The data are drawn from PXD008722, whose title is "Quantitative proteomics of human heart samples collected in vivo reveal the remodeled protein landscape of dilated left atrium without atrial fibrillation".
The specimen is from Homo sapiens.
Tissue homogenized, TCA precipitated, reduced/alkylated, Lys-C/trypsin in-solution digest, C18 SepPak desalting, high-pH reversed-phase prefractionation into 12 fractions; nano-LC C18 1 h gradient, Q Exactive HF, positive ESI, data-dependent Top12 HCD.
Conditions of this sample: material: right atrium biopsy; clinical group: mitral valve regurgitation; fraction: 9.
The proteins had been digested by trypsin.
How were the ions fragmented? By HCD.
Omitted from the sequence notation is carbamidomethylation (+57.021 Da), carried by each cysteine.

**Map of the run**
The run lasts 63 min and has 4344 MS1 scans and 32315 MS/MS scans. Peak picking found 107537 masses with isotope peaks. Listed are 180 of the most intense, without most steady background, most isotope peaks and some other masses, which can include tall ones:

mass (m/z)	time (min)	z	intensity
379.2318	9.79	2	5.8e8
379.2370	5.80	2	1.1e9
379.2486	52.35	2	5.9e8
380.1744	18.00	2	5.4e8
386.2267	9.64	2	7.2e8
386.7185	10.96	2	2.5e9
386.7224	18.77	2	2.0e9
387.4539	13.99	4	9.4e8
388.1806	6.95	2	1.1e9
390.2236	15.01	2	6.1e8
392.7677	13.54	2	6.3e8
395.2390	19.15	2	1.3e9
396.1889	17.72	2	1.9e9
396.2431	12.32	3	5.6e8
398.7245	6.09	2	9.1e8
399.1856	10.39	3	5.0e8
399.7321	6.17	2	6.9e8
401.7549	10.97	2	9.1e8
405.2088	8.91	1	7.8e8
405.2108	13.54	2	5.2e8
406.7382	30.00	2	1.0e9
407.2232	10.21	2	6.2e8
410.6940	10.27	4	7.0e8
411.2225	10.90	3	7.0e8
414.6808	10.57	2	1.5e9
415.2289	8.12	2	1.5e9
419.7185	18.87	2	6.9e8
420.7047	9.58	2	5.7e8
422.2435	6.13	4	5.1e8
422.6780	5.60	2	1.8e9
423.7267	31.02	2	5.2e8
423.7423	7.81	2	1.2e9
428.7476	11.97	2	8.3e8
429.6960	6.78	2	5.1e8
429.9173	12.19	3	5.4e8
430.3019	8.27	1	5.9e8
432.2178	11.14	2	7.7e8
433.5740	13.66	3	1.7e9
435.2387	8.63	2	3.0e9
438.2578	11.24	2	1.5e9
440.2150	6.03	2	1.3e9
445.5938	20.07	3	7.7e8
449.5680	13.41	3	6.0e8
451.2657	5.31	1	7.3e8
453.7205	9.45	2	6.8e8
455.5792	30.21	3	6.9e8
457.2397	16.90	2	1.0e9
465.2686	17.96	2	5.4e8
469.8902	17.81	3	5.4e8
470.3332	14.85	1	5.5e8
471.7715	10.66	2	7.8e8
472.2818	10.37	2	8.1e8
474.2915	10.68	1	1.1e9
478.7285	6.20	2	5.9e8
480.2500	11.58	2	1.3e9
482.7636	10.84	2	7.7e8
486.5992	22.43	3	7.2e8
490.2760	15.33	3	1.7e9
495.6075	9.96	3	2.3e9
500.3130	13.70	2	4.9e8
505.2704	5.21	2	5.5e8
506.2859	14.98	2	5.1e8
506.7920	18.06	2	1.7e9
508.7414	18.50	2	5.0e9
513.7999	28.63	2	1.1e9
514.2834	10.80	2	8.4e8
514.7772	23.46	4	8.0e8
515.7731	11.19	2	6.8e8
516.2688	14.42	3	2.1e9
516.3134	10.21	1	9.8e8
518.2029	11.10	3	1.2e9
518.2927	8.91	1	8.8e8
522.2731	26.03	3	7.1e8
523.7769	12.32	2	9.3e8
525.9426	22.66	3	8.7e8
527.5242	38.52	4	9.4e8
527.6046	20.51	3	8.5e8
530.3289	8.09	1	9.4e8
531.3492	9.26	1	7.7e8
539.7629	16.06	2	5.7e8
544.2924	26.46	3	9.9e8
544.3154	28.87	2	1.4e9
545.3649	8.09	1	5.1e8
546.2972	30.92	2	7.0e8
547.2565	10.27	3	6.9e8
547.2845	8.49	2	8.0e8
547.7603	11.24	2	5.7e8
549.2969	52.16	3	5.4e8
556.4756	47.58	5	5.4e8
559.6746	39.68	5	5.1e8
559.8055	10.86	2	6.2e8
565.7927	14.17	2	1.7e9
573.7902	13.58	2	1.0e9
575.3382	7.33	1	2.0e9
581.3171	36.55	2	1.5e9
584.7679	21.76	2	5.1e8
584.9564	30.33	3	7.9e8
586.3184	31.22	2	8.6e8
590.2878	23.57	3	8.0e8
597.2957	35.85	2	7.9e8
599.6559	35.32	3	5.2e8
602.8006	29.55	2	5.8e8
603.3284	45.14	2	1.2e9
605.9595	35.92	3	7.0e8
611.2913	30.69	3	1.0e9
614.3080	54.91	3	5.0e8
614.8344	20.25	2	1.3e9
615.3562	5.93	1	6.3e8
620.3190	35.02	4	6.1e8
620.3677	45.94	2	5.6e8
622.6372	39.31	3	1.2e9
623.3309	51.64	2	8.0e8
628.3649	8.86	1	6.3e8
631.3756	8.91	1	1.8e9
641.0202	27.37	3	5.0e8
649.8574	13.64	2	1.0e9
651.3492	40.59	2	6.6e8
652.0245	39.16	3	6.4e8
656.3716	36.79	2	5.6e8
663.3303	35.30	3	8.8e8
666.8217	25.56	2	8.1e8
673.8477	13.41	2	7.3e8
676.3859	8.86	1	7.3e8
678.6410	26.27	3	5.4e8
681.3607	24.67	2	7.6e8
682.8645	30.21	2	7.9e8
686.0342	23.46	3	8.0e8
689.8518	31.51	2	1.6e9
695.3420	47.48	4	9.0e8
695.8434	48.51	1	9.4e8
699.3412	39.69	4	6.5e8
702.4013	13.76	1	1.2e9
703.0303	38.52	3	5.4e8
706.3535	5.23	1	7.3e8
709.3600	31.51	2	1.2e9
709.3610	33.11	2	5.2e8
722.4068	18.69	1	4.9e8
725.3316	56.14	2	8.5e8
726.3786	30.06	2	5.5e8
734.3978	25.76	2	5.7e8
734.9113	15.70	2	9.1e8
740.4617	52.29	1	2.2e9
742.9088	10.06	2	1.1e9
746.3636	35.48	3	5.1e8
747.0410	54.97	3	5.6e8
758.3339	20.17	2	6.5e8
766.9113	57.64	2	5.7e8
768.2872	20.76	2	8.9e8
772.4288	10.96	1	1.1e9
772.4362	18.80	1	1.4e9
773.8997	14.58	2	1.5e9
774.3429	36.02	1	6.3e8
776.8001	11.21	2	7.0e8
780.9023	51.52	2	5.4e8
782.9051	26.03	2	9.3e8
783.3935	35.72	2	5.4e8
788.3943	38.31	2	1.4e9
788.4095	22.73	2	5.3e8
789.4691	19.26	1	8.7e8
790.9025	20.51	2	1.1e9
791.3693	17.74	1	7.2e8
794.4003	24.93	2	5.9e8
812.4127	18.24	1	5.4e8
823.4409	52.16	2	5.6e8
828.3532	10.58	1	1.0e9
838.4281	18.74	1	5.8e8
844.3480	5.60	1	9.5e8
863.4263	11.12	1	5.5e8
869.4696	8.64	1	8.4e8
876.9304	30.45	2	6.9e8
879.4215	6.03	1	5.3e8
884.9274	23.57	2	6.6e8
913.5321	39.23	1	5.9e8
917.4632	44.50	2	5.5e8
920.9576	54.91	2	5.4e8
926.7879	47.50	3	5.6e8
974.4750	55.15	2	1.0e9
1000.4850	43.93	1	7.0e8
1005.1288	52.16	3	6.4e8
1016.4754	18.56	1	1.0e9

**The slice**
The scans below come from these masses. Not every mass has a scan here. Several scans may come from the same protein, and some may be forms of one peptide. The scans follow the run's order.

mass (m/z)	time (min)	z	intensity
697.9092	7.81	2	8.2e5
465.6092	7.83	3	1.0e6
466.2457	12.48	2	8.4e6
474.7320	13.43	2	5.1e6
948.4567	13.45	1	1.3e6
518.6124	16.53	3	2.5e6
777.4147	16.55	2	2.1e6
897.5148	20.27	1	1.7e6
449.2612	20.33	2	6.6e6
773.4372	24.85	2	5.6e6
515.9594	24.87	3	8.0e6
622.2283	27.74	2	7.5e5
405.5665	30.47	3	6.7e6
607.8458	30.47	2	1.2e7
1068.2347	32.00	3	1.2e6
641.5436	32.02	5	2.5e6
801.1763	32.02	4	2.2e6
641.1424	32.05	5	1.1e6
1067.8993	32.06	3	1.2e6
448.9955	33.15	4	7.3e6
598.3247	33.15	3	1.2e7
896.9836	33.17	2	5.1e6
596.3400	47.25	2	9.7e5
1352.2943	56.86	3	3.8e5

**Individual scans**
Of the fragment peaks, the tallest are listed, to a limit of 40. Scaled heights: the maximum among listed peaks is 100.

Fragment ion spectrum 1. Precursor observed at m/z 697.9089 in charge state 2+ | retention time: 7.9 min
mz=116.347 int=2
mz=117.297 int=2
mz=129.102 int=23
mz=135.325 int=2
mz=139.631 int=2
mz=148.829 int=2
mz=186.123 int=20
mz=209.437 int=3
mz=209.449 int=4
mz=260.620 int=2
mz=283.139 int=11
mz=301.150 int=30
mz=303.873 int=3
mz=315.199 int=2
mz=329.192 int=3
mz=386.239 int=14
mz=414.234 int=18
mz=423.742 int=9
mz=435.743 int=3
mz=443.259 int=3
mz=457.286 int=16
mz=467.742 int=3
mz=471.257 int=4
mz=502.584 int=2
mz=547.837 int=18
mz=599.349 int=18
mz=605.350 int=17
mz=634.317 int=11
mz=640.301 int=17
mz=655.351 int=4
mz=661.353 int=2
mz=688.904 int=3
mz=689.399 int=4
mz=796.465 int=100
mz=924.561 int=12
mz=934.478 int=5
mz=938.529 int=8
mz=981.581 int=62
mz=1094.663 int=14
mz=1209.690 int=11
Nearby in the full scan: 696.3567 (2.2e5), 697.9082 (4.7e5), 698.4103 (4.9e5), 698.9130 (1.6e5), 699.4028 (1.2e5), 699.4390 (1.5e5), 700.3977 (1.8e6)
Peptide matches: {"GKDIGKPIEKGPR": "very strong"}
From: Endothelial differentiation-related factor 1 (EDF1, O60869)
Interpreted peaks:
- y3+, 329.19
- y4+, 457.29
- y7+, 796.47
- y8+, 924.56
- y9+, 981.58
- y10+, 1094.66
- y10++, 547.84
- y11+, 1209.69
- y11++, 605.35
- b2+, 186.12
- b3+, 301.15
- b4+, 414.23
- b5+, 471.26
- b6+, 599.35
- b9+, 938.53
- b3-H2O+, 283.14
- a4+, 386.24
- a5+, 443.26
- parent-H2O++, 688.90
- parent-NH3++, 689.40

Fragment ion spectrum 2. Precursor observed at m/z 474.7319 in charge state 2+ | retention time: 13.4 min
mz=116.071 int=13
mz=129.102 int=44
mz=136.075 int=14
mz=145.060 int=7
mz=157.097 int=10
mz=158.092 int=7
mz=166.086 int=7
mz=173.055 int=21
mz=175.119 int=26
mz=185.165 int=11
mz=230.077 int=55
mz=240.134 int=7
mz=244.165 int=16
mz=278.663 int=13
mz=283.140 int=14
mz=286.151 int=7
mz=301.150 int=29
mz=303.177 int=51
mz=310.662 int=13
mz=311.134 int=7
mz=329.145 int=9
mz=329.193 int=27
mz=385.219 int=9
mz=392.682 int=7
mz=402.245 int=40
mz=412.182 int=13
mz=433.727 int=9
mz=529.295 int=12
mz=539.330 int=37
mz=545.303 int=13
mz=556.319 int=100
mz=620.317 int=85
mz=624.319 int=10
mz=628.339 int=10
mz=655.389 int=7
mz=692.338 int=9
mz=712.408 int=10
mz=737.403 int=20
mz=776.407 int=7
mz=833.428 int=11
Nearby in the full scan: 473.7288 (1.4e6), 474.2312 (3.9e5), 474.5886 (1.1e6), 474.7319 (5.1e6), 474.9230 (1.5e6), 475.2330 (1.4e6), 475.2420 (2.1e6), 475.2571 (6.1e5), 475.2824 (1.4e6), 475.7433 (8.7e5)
Peptide matches: {"N[Deamidated]GGVM[Oxidation]AVGAR": "very strong"}
From: Translational activator of cytochrome c oxidase 1 (TACO1, Q9BSH4)
Interpreted peaks:
- y1+, 175.12
- y3+, 303.18
- y4+, 402.25
- y6+, 620.32
- y6++, 310.66
- y8+, 776.41
- y9+, 833.43
- b2+, 173.06
- b3+, 230.08
- b4+, 329.15
- y1-NH3+, 158.09
- y3-NH3+, 286.15
- y4-NH3+, 385.22
- y6-CH4SO+, 556.32
- y6-CH4SO++, 278.66
- y7-CH4SO+, 655.39
- y8-CH4SO+, 712.41
- b4-H2O+, 311.13
- b5-CH4SO+, 412.18
- a2+, 145.06
- a4+, 301.15
- int. GV-CO, 129.10
- int. GV, 157.10

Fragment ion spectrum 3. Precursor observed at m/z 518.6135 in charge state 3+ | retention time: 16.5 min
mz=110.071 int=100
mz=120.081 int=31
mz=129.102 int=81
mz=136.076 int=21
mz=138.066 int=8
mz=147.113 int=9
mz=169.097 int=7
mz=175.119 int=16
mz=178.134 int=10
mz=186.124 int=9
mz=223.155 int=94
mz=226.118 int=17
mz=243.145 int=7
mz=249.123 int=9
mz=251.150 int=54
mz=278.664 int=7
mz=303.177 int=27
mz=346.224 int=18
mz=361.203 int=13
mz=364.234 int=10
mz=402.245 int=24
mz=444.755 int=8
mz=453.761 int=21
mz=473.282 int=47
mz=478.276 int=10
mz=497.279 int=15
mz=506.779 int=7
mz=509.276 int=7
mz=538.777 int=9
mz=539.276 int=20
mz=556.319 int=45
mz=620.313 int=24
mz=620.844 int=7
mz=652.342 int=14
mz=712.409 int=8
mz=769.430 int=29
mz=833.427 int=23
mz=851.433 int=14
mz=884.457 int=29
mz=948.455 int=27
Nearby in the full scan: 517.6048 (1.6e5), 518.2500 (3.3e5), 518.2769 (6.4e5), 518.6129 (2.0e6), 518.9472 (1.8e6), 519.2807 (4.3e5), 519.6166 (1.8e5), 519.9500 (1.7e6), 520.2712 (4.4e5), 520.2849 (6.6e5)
Compared with scan 2, this peptide measures about 605.37 Da heavier. Shared peaks include scan 2's y1+, y3+, y4+, y6+ and y9+.
Peptide matches: {"HILNKN[Deamidated]GGVM[Oxidation]AVGAR": "very strong"}
From: Translational activator of cytochrome c oxidase 1 (TACO1, Q9BSH4)
Interpreted peaks:
- y1+, 175.12
- y3+, 303.18
- y4+, 402.25
- y5+, 473.28
- y6+, 620.31
- y9+, 833.43
- y10+, 948.46
- y11++, 538.78
- y13++, 652.34
- b2+, 251.15
- b3+, 364.23
- b4+, 478.28
- b6++, 361.20
- y6-CH4SO+, 556.32
- y8-CH4SO+, 712.41
- y9-CH4SO+, 769.43
- y10-CH4SO+, 884.46
- y11-CH4SO++, 506.78
- b3-H2O+, 346.22
- a2+, 223.16
- parent-CH4SO+++, 497.28
- int. NK, 243.15
- imm(H), 110.07

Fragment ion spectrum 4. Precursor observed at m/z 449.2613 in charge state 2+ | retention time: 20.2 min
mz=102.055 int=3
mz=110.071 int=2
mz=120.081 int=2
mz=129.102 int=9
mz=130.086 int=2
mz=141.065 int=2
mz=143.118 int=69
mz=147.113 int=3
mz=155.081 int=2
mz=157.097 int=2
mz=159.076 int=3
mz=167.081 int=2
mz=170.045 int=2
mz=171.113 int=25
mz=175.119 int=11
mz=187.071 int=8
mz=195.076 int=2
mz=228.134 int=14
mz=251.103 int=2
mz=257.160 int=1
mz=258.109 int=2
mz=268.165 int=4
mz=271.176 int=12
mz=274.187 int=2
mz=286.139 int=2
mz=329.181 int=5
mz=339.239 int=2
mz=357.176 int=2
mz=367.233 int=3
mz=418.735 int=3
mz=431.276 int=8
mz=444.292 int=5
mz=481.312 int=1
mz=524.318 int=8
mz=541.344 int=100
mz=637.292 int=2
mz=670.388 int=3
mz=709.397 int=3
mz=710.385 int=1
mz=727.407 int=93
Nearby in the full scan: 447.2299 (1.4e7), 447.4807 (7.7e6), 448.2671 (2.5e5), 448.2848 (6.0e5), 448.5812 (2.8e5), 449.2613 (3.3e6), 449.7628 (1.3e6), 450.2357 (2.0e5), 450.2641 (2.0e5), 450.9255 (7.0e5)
Peptide matches: {"AVGEPGLVR": "very strong"}
From: Striated muscle preferentially expressed protein kinase (SPEG, Q15772)
Interpreted peaks:
- y1+, 175.12
- y2+, 274.19
- y4+, 444.29
- y5+, 541.34
- y5++, 271.18
- y6+, 670.39
- y7+, 727.41
- b2+, 171.11
- b3+, 228.13
- b4+, 357.18
- y2-NH3+, 257.16
- y5-NH3+, 524.32
- y7-H2O+, 709.40
- y7-NH3+, 710.39
- a2+, 143.12
- a4+, 329.18
- int. VG-CO, 129.10
- int. PG, 155.08
- int. VG, 157.10
- int. GE-CO, 159.08
- int. GE, 187.07
- int. PGL, 268.17
- int. VGE, 286.14
- int. PGLV, 367.23
- imm(E), 102.06

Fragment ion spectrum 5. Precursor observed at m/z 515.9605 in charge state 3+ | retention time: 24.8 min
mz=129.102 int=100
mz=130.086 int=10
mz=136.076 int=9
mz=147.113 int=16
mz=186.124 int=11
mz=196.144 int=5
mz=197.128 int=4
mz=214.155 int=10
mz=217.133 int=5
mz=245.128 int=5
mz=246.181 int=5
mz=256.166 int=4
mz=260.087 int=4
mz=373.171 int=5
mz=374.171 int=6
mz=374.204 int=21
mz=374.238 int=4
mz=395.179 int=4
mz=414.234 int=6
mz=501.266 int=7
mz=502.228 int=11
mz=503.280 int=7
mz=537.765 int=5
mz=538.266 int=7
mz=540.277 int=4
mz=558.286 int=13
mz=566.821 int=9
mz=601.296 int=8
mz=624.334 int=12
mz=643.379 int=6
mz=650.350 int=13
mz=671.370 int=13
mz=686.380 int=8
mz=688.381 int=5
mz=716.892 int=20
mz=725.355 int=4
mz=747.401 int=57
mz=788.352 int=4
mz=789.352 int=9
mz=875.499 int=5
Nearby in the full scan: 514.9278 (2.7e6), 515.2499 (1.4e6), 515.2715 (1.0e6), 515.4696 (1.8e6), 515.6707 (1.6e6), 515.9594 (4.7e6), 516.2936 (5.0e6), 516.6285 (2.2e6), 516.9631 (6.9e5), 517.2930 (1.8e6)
Peptide matches: {"LGKDSGLKPFEQVK": "very strong"}
From: Long-chain-fatty-acid--CoA ligase 1 (ACSL1, P33121)
Interpreted peaks:
- y1+, 147.11
- y2+, 246.18
- y3+, 374.24
- y4+, 503.28
- y5+, 650.35
- y6+, 747.40
- y6++, 374.20
- y7+, 875.50
- y10++, 566.82
- y11++, 624.33
- y12++, 688.38
- y13++, 716.89
- b4+, 414.23
- b5+, 501.27
- b6+, 558.29
- b7+, 671.37
- y1-H2O+, 129.10
- y1-NH3+, 130.09
- b6-H2O+, 540.28
- a7+, 643.38
- int. GK, 186.12
- int. PF-CO, 217.13
- int. PF, 245.13
- int. DSG, 260.09
- int. DSGL, 373.17
- int. PFE, 374.17
- int. PFEQ, 502.23
- int. PFEQV, 601.30

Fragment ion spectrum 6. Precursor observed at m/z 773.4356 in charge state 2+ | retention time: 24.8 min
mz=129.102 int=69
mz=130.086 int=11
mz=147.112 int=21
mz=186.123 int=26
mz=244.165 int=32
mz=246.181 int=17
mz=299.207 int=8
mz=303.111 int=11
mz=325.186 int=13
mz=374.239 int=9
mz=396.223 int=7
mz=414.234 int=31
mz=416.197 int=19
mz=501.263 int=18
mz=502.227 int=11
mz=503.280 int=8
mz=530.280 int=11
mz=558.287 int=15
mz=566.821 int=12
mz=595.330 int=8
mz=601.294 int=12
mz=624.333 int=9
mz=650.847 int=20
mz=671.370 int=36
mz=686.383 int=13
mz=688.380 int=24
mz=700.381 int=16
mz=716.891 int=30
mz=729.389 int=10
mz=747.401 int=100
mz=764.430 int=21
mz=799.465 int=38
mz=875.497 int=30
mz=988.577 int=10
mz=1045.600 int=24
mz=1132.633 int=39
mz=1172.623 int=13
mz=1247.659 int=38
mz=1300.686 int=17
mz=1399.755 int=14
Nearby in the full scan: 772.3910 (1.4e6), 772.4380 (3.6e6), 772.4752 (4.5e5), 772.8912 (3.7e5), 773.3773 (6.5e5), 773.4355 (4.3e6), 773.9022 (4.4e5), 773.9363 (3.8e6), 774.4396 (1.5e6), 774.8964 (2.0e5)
Same neutral mass as scan 5, in a different charge state and at about the same time. Recurring here: that scan's y3+, y4+, y6+, y7+, y10++, y11++, y12++ and y13++.
Peptide matches: {"LGKDSGLKPFEQVK": "very strong"}
From: Long-chain-fatty-acid--CoA ligase 1 (ACSL1, P33121)
Interpreted peaks:
- y1+, 147.11
- y2+, 246.18
- y3+, 374.24
- y4+, 503.28
- y6+, 747.40
- y7+, 875.50
- y8+, 988.58
- y9+, 1045.60
- y10+, 1132.63
- y10++, 566.82
- y11+, 1247.66
- y11++, 624.33
- y12++, 688.38
- y13++, 716.89
- b3+, 299.21
- b4+, 414.23
- b5+, 501.26
- b6+, 558.29
- b7+, 671.37
- b8+, 799.47
- b11+, 1172.62
- b12+, 1300.69
- b12++, 650.85
- b13+, 1399.76
- b13++, 700.38
- y1-H2O+, 129.10
- y1-NH3+, 130.09
- y6-H2O+, 729.39
- b4-H2O+, 396.22
- parent-H2O++, 764.43
- int. GK, 186.12
- int. PFEQ, 502.23
- int. PFEQV, 601.29

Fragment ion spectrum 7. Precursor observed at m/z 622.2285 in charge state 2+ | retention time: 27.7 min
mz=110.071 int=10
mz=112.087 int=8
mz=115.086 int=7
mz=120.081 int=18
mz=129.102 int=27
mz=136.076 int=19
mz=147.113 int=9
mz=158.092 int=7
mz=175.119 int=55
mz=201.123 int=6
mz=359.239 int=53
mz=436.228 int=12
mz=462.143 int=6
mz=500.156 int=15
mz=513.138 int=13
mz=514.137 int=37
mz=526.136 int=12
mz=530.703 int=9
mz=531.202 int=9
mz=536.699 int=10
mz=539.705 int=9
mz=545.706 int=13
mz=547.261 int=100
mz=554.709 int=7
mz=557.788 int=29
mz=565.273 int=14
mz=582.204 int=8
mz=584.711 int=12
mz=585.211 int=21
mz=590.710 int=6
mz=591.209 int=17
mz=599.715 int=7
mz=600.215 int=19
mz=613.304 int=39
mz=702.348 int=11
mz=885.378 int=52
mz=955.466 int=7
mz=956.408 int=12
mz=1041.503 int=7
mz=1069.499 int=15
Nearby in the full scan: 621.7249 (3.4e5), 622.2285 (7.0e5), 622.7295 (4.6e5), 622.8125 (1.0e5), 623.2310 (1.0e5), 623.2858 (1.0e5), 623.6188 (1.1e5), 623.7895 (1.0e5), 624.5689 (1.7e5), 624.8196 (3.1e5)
Peptide matches: no peptide assigned

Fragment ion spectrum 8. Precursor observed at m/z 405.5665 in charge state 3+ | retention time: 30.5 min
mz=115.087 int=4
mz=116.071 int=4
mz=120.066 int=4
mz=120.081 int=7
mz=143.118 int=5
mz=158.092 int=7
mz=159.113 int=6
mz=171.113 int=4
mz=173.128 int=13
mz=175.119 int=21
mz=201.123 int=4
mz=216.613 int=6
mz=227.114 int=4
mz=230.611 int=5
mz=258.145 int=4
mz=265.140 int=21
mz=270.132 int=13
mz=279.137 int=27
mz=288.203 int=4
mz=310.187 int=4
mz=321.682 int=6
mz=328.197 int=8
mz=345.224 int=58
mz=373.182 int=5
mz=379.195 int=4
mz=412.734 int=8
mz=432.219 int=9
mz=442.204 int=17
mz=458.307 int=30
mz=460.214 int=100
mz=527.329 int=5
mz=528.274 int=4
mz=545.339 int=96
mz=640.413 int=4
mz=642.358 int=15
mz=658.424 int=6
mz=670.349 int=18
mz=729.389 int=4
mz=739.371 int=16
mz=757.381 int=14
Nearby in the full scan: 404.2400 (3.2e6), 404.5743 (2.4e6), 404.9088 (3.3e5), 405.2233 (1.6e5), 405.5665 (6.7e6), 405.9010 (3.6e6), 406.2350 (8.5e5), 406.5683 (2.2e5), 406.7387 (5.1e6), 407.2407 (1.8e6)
Peptide matches: {"SRESPLSLGLR": "very strong"}
From: Striated muscle preferentially expressed protein kinase (SPEG, Q15772)
Interpreted peaks:
- y1+, 175.12
- y2+, 288.20
- y3+, 345.22
- y4+, 458.31
- y5+, 545.34
- y6+, 658.42
- b3+, 373.18
- b4+, 460.21
- b4++, 230.61
- b5++, 279.14
- b6+, 670.35
- b7+, 757.38
- b7++, 379.20
- y1-NH3+, 158.09
- y3-NH3+, 328.20
- y5-H2O+, 527.33
- y6-H2O+, 640.41
- b2-NH3+, 227.11
- b4-H2O+, 442.20
- b5-H2O++, 270.13
- b7-H2O+, 739.37
- a4+, 432.22
- a6+, 642.36
- a7+, 729.39
- int. LG-CO, 143.12
- int. LG, 171.11
- int. LS-CO, 173.13
- int. LS, 201.12
- int. SLG, 258.15

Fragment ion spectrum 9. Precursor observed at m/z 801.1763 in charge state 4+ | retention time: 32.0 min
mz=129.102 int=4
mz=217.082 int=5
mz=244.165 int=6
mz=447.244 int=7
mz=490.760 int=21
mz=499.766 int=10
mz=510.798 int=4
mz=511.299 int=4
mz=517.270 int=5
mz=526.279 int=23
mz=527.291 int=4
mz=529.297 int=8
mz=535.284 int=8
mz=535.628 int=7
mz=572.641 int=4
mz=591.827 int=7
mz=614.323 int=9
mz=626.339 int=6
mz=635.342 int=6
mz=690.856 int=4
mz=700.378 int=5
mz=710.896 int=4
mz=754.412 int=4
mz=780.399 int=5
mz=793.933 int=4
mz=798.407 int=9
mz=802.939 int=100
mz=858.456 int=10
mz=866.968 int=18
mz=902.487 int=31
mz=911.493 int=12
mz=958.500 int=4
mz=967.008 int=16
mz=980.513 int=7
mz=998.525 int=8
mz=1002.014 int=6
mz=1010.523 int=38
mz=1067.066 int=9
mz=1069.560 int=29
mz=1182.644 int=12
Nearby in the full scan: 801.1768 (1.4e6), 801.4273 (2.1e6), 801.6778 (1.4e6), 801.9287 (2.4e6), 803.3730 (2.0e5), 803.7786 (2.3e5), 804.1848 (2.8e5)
Peptide matches: {"RLQESPSLSALSEAQPSSPARPSAPKPSTPK": "very strong"}
From: Striated muscle preferentially expressed protein kinase (SPEG, Q15772)
Interpreted peaks:
- y2+, 244.17
- y5+, 529.30
- y14++, 710.90
- y15++, 754.41
- y16++, 802.94
- y16+++, 535.63
- y17++, 866.97
- y18++, 902.49
- y19++, 967.01
- y20++, 1010.52
- y21++, 1067.07
- b4+, 527.29
- b5+, 614.32
- b7+, 798.41
- b8+, 911.49
- b9+, 998.53
- b9++, 499.77
- b10+, 1069.56
- b10++, 535.28
- b11+, 1182.64
- b11++, 591.83
- b12++, 635.34
- y1-H2O+, 129.10
- y16-H2O++, 793.93
- y17-NH3++, 858.46
- y19-NH3++, 958.50
- y20-NH3++, 1002.01
- b7-H2O+, 780.40
- b8-H2O++, 447.24
- b9-H2O+, 980.51
- b9-H2O++, 490.76
- b10-H2O++, 526.28
- b12-H2O++, 626.34
- b13-H2O++, 690.86
- int. ES, 217.08

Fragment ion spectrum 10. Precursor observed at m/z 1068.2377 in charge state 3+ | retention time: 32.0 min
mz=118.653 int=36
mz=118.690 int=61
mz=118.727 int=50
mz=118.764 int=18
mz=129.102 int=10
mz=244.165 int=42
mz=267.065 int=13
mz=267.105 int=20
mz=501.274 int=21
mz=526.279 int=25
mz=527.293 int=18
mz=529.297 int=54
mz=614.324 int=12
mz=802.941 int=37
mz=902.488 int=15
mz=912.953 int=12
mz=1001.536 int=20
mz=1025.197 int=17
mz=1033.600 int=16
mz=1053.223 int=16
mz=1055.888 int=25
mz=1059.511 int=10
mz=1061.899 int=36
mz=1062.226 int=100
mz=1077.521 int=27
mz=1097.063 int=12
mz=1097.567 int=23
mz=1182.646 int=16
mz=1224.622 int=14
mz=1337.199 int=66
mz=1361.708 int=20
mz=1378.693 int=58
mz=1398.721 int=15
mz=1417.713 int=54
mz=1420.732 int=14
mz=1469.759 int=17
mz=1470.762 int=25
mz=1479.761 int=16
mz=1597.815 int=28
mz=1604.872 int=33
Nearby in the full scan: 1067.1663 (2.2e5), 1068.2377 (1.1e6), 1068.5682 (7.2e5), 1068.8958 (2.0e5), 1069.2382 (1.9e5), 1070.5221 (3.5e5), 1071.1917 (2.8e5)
Peptide matches: {"RLQESPSLSALSEAQPSSPARPSAPKPSTPK with an M+1 precursor": "strong"}
From: Striated muscle preferentially expressed protein kinase (SPEG, Q15772)
Interpreted peaks:
- y2+, 244.17
- y5+, 529.30
- y16+, 1604.87
- y16++, 802.94
- y18++, 902.49
- b4+, 527.29
- b5+, 614.32
- b11+, 1182.65
- b13+, 1398.72
- b14+, 1469.76
- b15+, 1597.82
- b21++, 1097.06
- b24++, 1224.62
- b26++, 1337.20
- b29++, 1479.76
- y1-H2O+, 129.10
- b10-H2O++, 526.28
- b28-NH3++, 1420.73
- b29-H2O++, 1470.76
- parent-H2O+++, 1061.90
- parent-NH3+++, 1062.23
- b21++ M+1, 1097.57

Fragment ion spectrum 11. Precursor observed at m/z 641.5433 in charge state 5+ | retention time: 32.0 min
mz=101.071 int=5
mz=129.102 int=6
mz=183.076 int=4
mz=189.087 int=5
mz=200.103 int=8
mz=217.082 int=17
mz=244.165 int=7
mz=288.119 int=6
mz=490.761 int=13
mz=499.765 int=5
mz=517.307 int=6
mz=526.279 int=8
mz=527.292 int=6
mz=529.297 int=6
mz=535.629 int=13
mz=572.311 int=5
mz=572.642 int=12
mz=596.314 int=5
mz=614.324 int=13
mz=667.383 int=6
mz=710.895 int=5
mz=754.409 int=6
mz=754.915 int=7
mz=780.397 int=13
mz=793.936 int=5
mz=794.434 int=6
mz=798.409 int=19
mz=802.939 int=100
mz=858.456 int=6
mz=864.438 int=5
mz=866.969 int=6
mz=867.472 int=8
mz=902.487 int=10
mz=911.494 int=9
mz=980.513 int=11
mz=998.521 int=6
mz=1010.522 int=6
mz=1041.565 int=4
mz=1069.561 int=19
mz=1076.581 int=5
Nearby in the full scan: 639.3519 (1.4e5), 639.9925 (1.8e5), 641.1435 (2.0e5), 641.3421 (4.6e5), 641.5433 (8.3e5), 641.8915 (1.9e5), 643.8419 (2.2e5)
Peptide matches: {"RLQESPSLSALSEAQPSSPARPSAPKPSTPK with an M+2 precursor": "very strong"}
From: Striated muscle preferentially expressed protein kinase (SPEG, Q15772)
Interpreted peaks:
- y2+, 244.17
- y5+, 529.30
- y13++, 667.38
- y14++, 710.90
- y15++, 754.41
- y16++, 802.94
- y16+++, 535.63
- y17++, 866.97
- y18++, 902.49
- y20++, 1010.52
- b4+, 527.29
- b5+, 614.32
- b7+, 798.41
- b8+, 911.49
- b9+, 998.52
- b9++, 499.77
- b10+, 1069.56
- y1-H2O+, 129.10
- y16-H2O++, 793.94
- y16-NH3++, 794.43
- y17-NH3++, 858.46
- b5-H2O+, 596.31
- b7-H2O+, 780.40
- b9-H2O+, 980.51
- b9-H2O++, 490.76
- b10-H2O++, 526.28
- a10+, 1041.57
- int. ST, 189.09
- int. AQ, 200.10
- int. ES, 217.08
- int. SEA, 288.12
- imm(Q), 101.07
- y15++ M+1, 754.92
- y17++ M+1, 867.47

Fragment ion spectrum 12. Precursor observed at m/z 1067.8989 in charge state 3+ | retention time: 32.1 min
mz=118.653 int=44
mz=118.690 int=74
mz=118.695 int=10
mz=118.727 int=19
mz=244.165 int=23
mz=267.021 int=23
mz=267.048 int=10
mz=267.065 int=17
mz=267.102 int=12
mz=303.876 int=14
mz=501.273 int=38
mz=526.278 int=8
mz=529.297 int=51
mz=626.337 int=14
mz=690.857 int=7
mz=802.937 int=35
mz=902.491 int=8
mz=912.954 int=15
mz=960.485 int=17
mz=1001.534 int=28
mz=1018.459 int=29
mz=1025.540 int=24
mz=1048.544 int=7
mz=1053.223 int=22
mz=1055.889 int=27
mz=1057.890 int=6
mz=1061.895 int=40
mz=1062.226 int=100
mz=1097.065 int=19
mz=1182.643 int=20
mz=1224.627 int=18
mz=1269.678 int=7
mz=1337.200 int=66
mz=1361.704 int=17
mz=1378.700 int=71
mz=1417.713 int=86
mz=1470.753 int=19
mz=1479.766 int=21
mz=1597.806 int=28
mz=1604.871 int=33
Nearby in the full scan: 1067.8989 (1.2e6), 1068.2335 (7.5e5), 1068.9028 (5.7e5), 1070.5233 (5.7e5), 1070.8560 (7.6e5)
Same neutral mass as scan 9, in a different charge state and at about the same time. The peaks in common include that scan's b11+, y2+, y5+, y16++ and y18++.
Peptide matches: {"RLQESPSLSALSEAQPSSPARPSAPKPSTPK": "strong"}
From: Striated muscle preferentially expressed protein kinase (SPEG, Q15772)
Interpreted peaks:
- y2+, 244.17
- y5+, 529.30
- y16+, 1604.87
- y16++, 802.94
- y18++, 902.49
- b11+, 1182.64
- b12+, 1269.68
- b15+, 1597.81
- b21++, 1097.07
- b24++, 1224.63
- b26++, 1337.20
- b29++, 1479.77
- b10-H2O++, 526.28
- b12-H2O++, 626.34
- b13-H2O++, 690.86
- b29-H2O++, 1470.75
- parent-H2O+++, 1061.90
- parent-NH3+++, 1062.23

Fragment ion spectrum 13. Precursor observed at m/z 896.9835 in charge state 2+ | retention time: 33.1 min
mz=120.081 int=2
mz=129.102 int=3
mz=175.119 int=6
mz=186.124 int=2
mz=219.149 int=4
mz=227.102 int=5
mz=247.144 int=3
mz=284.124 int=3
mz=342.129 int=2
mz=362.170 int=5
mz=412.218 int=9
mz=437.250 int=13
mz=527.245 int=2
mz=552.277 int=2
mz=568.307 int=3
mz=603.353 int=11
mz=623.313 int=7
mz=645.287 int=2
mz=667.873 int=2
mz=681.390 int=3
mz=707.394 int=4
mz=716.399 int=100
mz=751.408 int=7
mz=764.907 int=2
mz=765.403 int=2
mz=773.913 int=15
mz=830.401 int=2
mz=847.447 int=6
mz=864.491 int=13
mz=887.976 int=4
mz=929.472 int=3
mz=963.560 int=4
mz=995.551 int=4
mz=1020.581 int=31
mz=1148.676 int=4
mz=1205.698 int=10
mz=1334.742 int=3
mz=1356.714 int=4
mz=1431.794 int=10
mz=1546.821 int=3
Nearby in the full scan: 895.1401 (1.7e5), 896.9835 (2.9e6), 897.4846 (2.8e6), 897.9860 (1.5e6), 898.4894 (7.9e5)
Peptide matches: {"VFDPEGKGVLKADYVR": "very strong"}
From: Myosin regulatory light chain 2, ventricular/cardiac muscle isoform (MYL2, P10916)
Interpreted peaks:
- y1+, 175.12
- y3+, 437.25
- y4+, 552.28
- y5+, 623.31
- y6+, 751.41
- y7+, 864.49
- y8+, 963.56
- y9+, 1020.58
- y10+, 1148.68
- y11+, 1205.70
- y11++, 603.35
- y12+, 1334.74
- y12++, 667.87
- y13+, 1431.79
- y13++, 716.40
- y14+, 1546.82
- y14++, 773.91
- y15++, 847.45
- b2+, 247.14
- b3+, 362.17
- b6+, 645.29
- b8+, 830.40
- b9+, 929.47
- b13+, 1356.71
- y13-H2O++, 707.39
- y14-H2O++, 764.91
- y14-NH3++, 765.40
- a2+, 219.15
- parent-H2O++, 887.98
- int. GK, 186.12
- int. PE, 227.10
- int. PEG, 284.12
- int. DPE, 342.13
- int. PEGK, 412.22
- int. PEGKGV, 568.31
- imm(F), 120.08

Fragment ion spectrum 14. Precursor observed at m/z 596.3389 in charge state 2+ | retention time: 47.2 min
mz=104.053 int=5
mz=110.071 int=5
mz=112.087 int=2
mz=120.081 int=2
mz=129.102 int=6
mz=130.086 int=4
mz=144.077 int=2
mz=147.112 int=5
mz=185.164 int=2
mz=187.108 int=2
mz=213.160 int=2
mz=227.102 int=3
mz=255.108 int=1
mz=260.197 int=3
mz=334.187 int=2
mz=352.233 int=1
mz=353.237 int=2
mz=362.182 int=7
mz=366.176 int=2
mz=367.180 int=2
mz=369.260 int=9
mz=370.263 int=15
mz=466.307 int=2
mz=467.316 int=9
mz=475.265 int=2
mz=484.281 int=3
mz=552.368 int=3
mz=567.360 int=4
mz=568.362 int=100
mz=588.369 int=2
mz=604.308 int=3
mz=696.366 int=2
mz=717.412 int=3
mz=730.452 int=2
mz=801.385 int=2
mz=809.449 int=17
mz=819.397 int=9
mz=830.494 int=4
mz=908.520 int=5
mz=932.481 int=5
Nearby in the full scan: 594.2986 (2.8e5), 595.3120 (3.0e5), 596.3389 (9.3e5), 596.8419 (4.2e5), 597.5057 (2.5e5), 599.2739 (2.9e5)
Peptide matches: {"[Gln->pyro-Glu]-QLHLETNILK": "very strong"}
From: A-kinase anchor protein SPHKAP (SPHKAP, Q2M3C7)
Interpreted peaks:
- y1+, 147.11
- y2+, 260.20
- y5+, 588.37
- y6+, 717.41
- y7+, 830.49
- y8++, 484.28
- b3+, 362.18
- b4+, 475.27
- b5+, 604.31
- b7+, 819.40
- b8+, 932.48
- y1-H2O+, 129.10
- y1-NH3+, 130.09
- b7-H2O+, 801.39
- a3+, 334.19
- imm(H), 110.07

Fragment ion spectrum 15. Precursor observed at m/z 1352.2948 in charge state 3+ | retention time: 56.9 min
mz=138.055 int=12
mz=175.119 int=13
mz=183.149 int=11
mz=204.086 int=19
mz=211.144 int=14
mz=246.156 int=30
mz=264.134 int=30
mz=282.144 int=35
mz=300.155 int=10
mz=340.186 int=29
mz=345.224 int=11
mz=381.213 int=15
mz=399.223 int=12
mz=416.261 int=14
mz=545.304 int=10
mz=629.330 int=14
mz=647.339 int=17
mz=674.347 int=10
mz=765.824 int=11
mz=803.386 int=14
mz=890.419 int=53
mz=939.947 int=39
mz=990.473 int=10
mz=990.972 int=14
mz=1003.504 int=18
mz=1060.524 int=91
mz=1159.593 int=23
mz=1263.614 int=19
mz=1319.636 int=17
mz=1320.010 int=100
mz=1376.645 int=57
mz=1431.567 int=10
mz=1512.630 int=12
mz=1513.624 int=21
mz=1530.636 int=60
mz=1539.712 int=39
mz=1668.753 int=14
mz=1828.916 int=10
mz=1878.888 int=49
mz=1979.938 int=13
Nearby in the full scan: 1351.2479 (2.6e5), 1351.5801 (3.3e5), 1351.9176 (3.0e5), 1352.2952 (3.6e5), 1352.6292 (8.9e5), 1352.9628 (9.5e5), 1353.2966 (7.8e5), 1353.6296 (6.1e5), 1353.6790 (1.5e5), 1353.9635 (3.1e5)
Peptide matches: {"LFGGSSDLM[Oxidation]DYDNVPTTVFTPLEYGCVGLSEEEAVAR": "very strong"}
From: Thioredoxin reductase 2, mitochondrial (TXNRD2, Q9NNW7)
Interpreted peaks:
- y1+, 175.12
- y2+, 246.16
- y3+, 345.22
- y4+, 416.26
- y5+, 545.30
- y6+, 674.35
- y7+, 803.39
- y8+, 890.42
- y9+, 1003.50
- y10+, 1060.52
- y11+, 1159.59
- y12+, 1319.64
- y13+, 1376.65
- y14+, 1539.71
- y15+, 1668.75
- y17+, 1878.89
- y17++, 939.95
- y18+, 1979.94
- y18++, 990.47
- b13+, 1431.57
- b14+, 1530.64
- b14-H2O+, 1512.63
- b14-NH3+, 1513.62
- int. PL-CO, 183.15
- int. PL, 211.14
- int. PTT-H2O, 282.14
- int. PTT, 300.16
- int. PLE, 340.19
- int. VPTT, 399.22
- int. PTTVFT, 647.34
- y18++ M+1, 990.97

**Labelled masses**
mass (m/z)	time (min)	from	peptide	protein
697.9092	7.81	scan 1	GKDIGKPIEKGPR	EDF1
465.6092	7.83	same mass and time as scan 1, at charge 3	GKDIGKPIEKGPR	EDF1
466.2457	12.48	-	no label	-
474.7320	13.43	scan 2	N[Deamidated]GGVM[Oxidation]AVGAR	TACO1
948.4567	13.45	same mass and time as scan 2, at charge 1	N[Deamidated]GGVM[Oxidation]AVGAR	TACO1
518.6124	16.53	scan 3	HILNKN[Deamidated]GGVM[Oxidation]AVGAR	TACO1
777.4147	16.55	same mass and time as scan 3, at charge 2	HILNKN[Deamidated]GGVM[Oxidation]AVGAR	TACO1
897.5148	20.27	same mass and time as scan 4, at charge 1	AVGEPGLVR	SPEG
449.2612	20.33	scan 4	AVGEPGLVR	SPEG
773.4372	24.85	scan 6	LGKDSGLKPFEQVK	ACSL1
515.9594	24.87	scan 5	LGKDSGLKPFEQVK	ACSL1
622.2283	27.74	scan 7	no label	-
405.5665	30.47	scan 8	SRESPLSLGLR	SPEG
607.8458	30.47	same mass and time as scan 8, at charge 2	SRESPLSLGLR	SPEG
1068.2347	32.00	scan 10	RLQESPSLSALSEAQPSSPARPSAPKPSTPK with an M+1 precursor	SPEG
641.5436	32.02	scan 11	RLQESPSLSALSEAQPSSPARPSAPKPSTPK with an M+2 precursor	SPEG
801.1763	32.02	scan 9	RLQESPSLSALSEAQPSSPARPSAPKPSTPK	SPEG
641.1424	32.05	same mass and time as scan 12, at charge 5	RLQESPSLSALSEAQPSSPARPSAPKPSTPK	SPEG
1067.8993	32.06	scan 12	RLQESPSLSALSEAQPSSPARPSAPKPSTPK	SPEG
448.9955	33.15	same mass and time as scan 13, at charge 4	VFDPEGKGVLKADYVR	MYL2
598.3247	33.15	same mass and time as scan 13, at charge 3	VFDPEGKGVLKADYVR	MYL2
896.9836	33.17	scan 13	VFDPEGKGVLKADYVR	MYL2
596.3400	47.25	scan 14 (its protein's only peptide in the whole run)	[Gln->pyro-Glu]-QLHLETNILK	SPHKAP (rests on one peptide)
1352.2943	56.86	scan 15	LFGGSSDLM[Oxidation]DYDNVPTTVFTPLEYGCVGLSEEEAVAR	TXNRD2

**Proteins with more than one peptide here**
- Scans 2 and 3: 2 peptides of Translational activator of cytochrome c oxidase 1 (TACO1, Q9BSH4). These scans cover residues 166-180 of its 297 residues.
- Scans 4, 8, 9, 10, 11 and 12: 3 peptides of Striated muscle preferentially expressed protein kinase (SPEG, Q15772). These scans cover residues 2160-2190, 2340-2350 and 2399-2407 of its 3267 residues.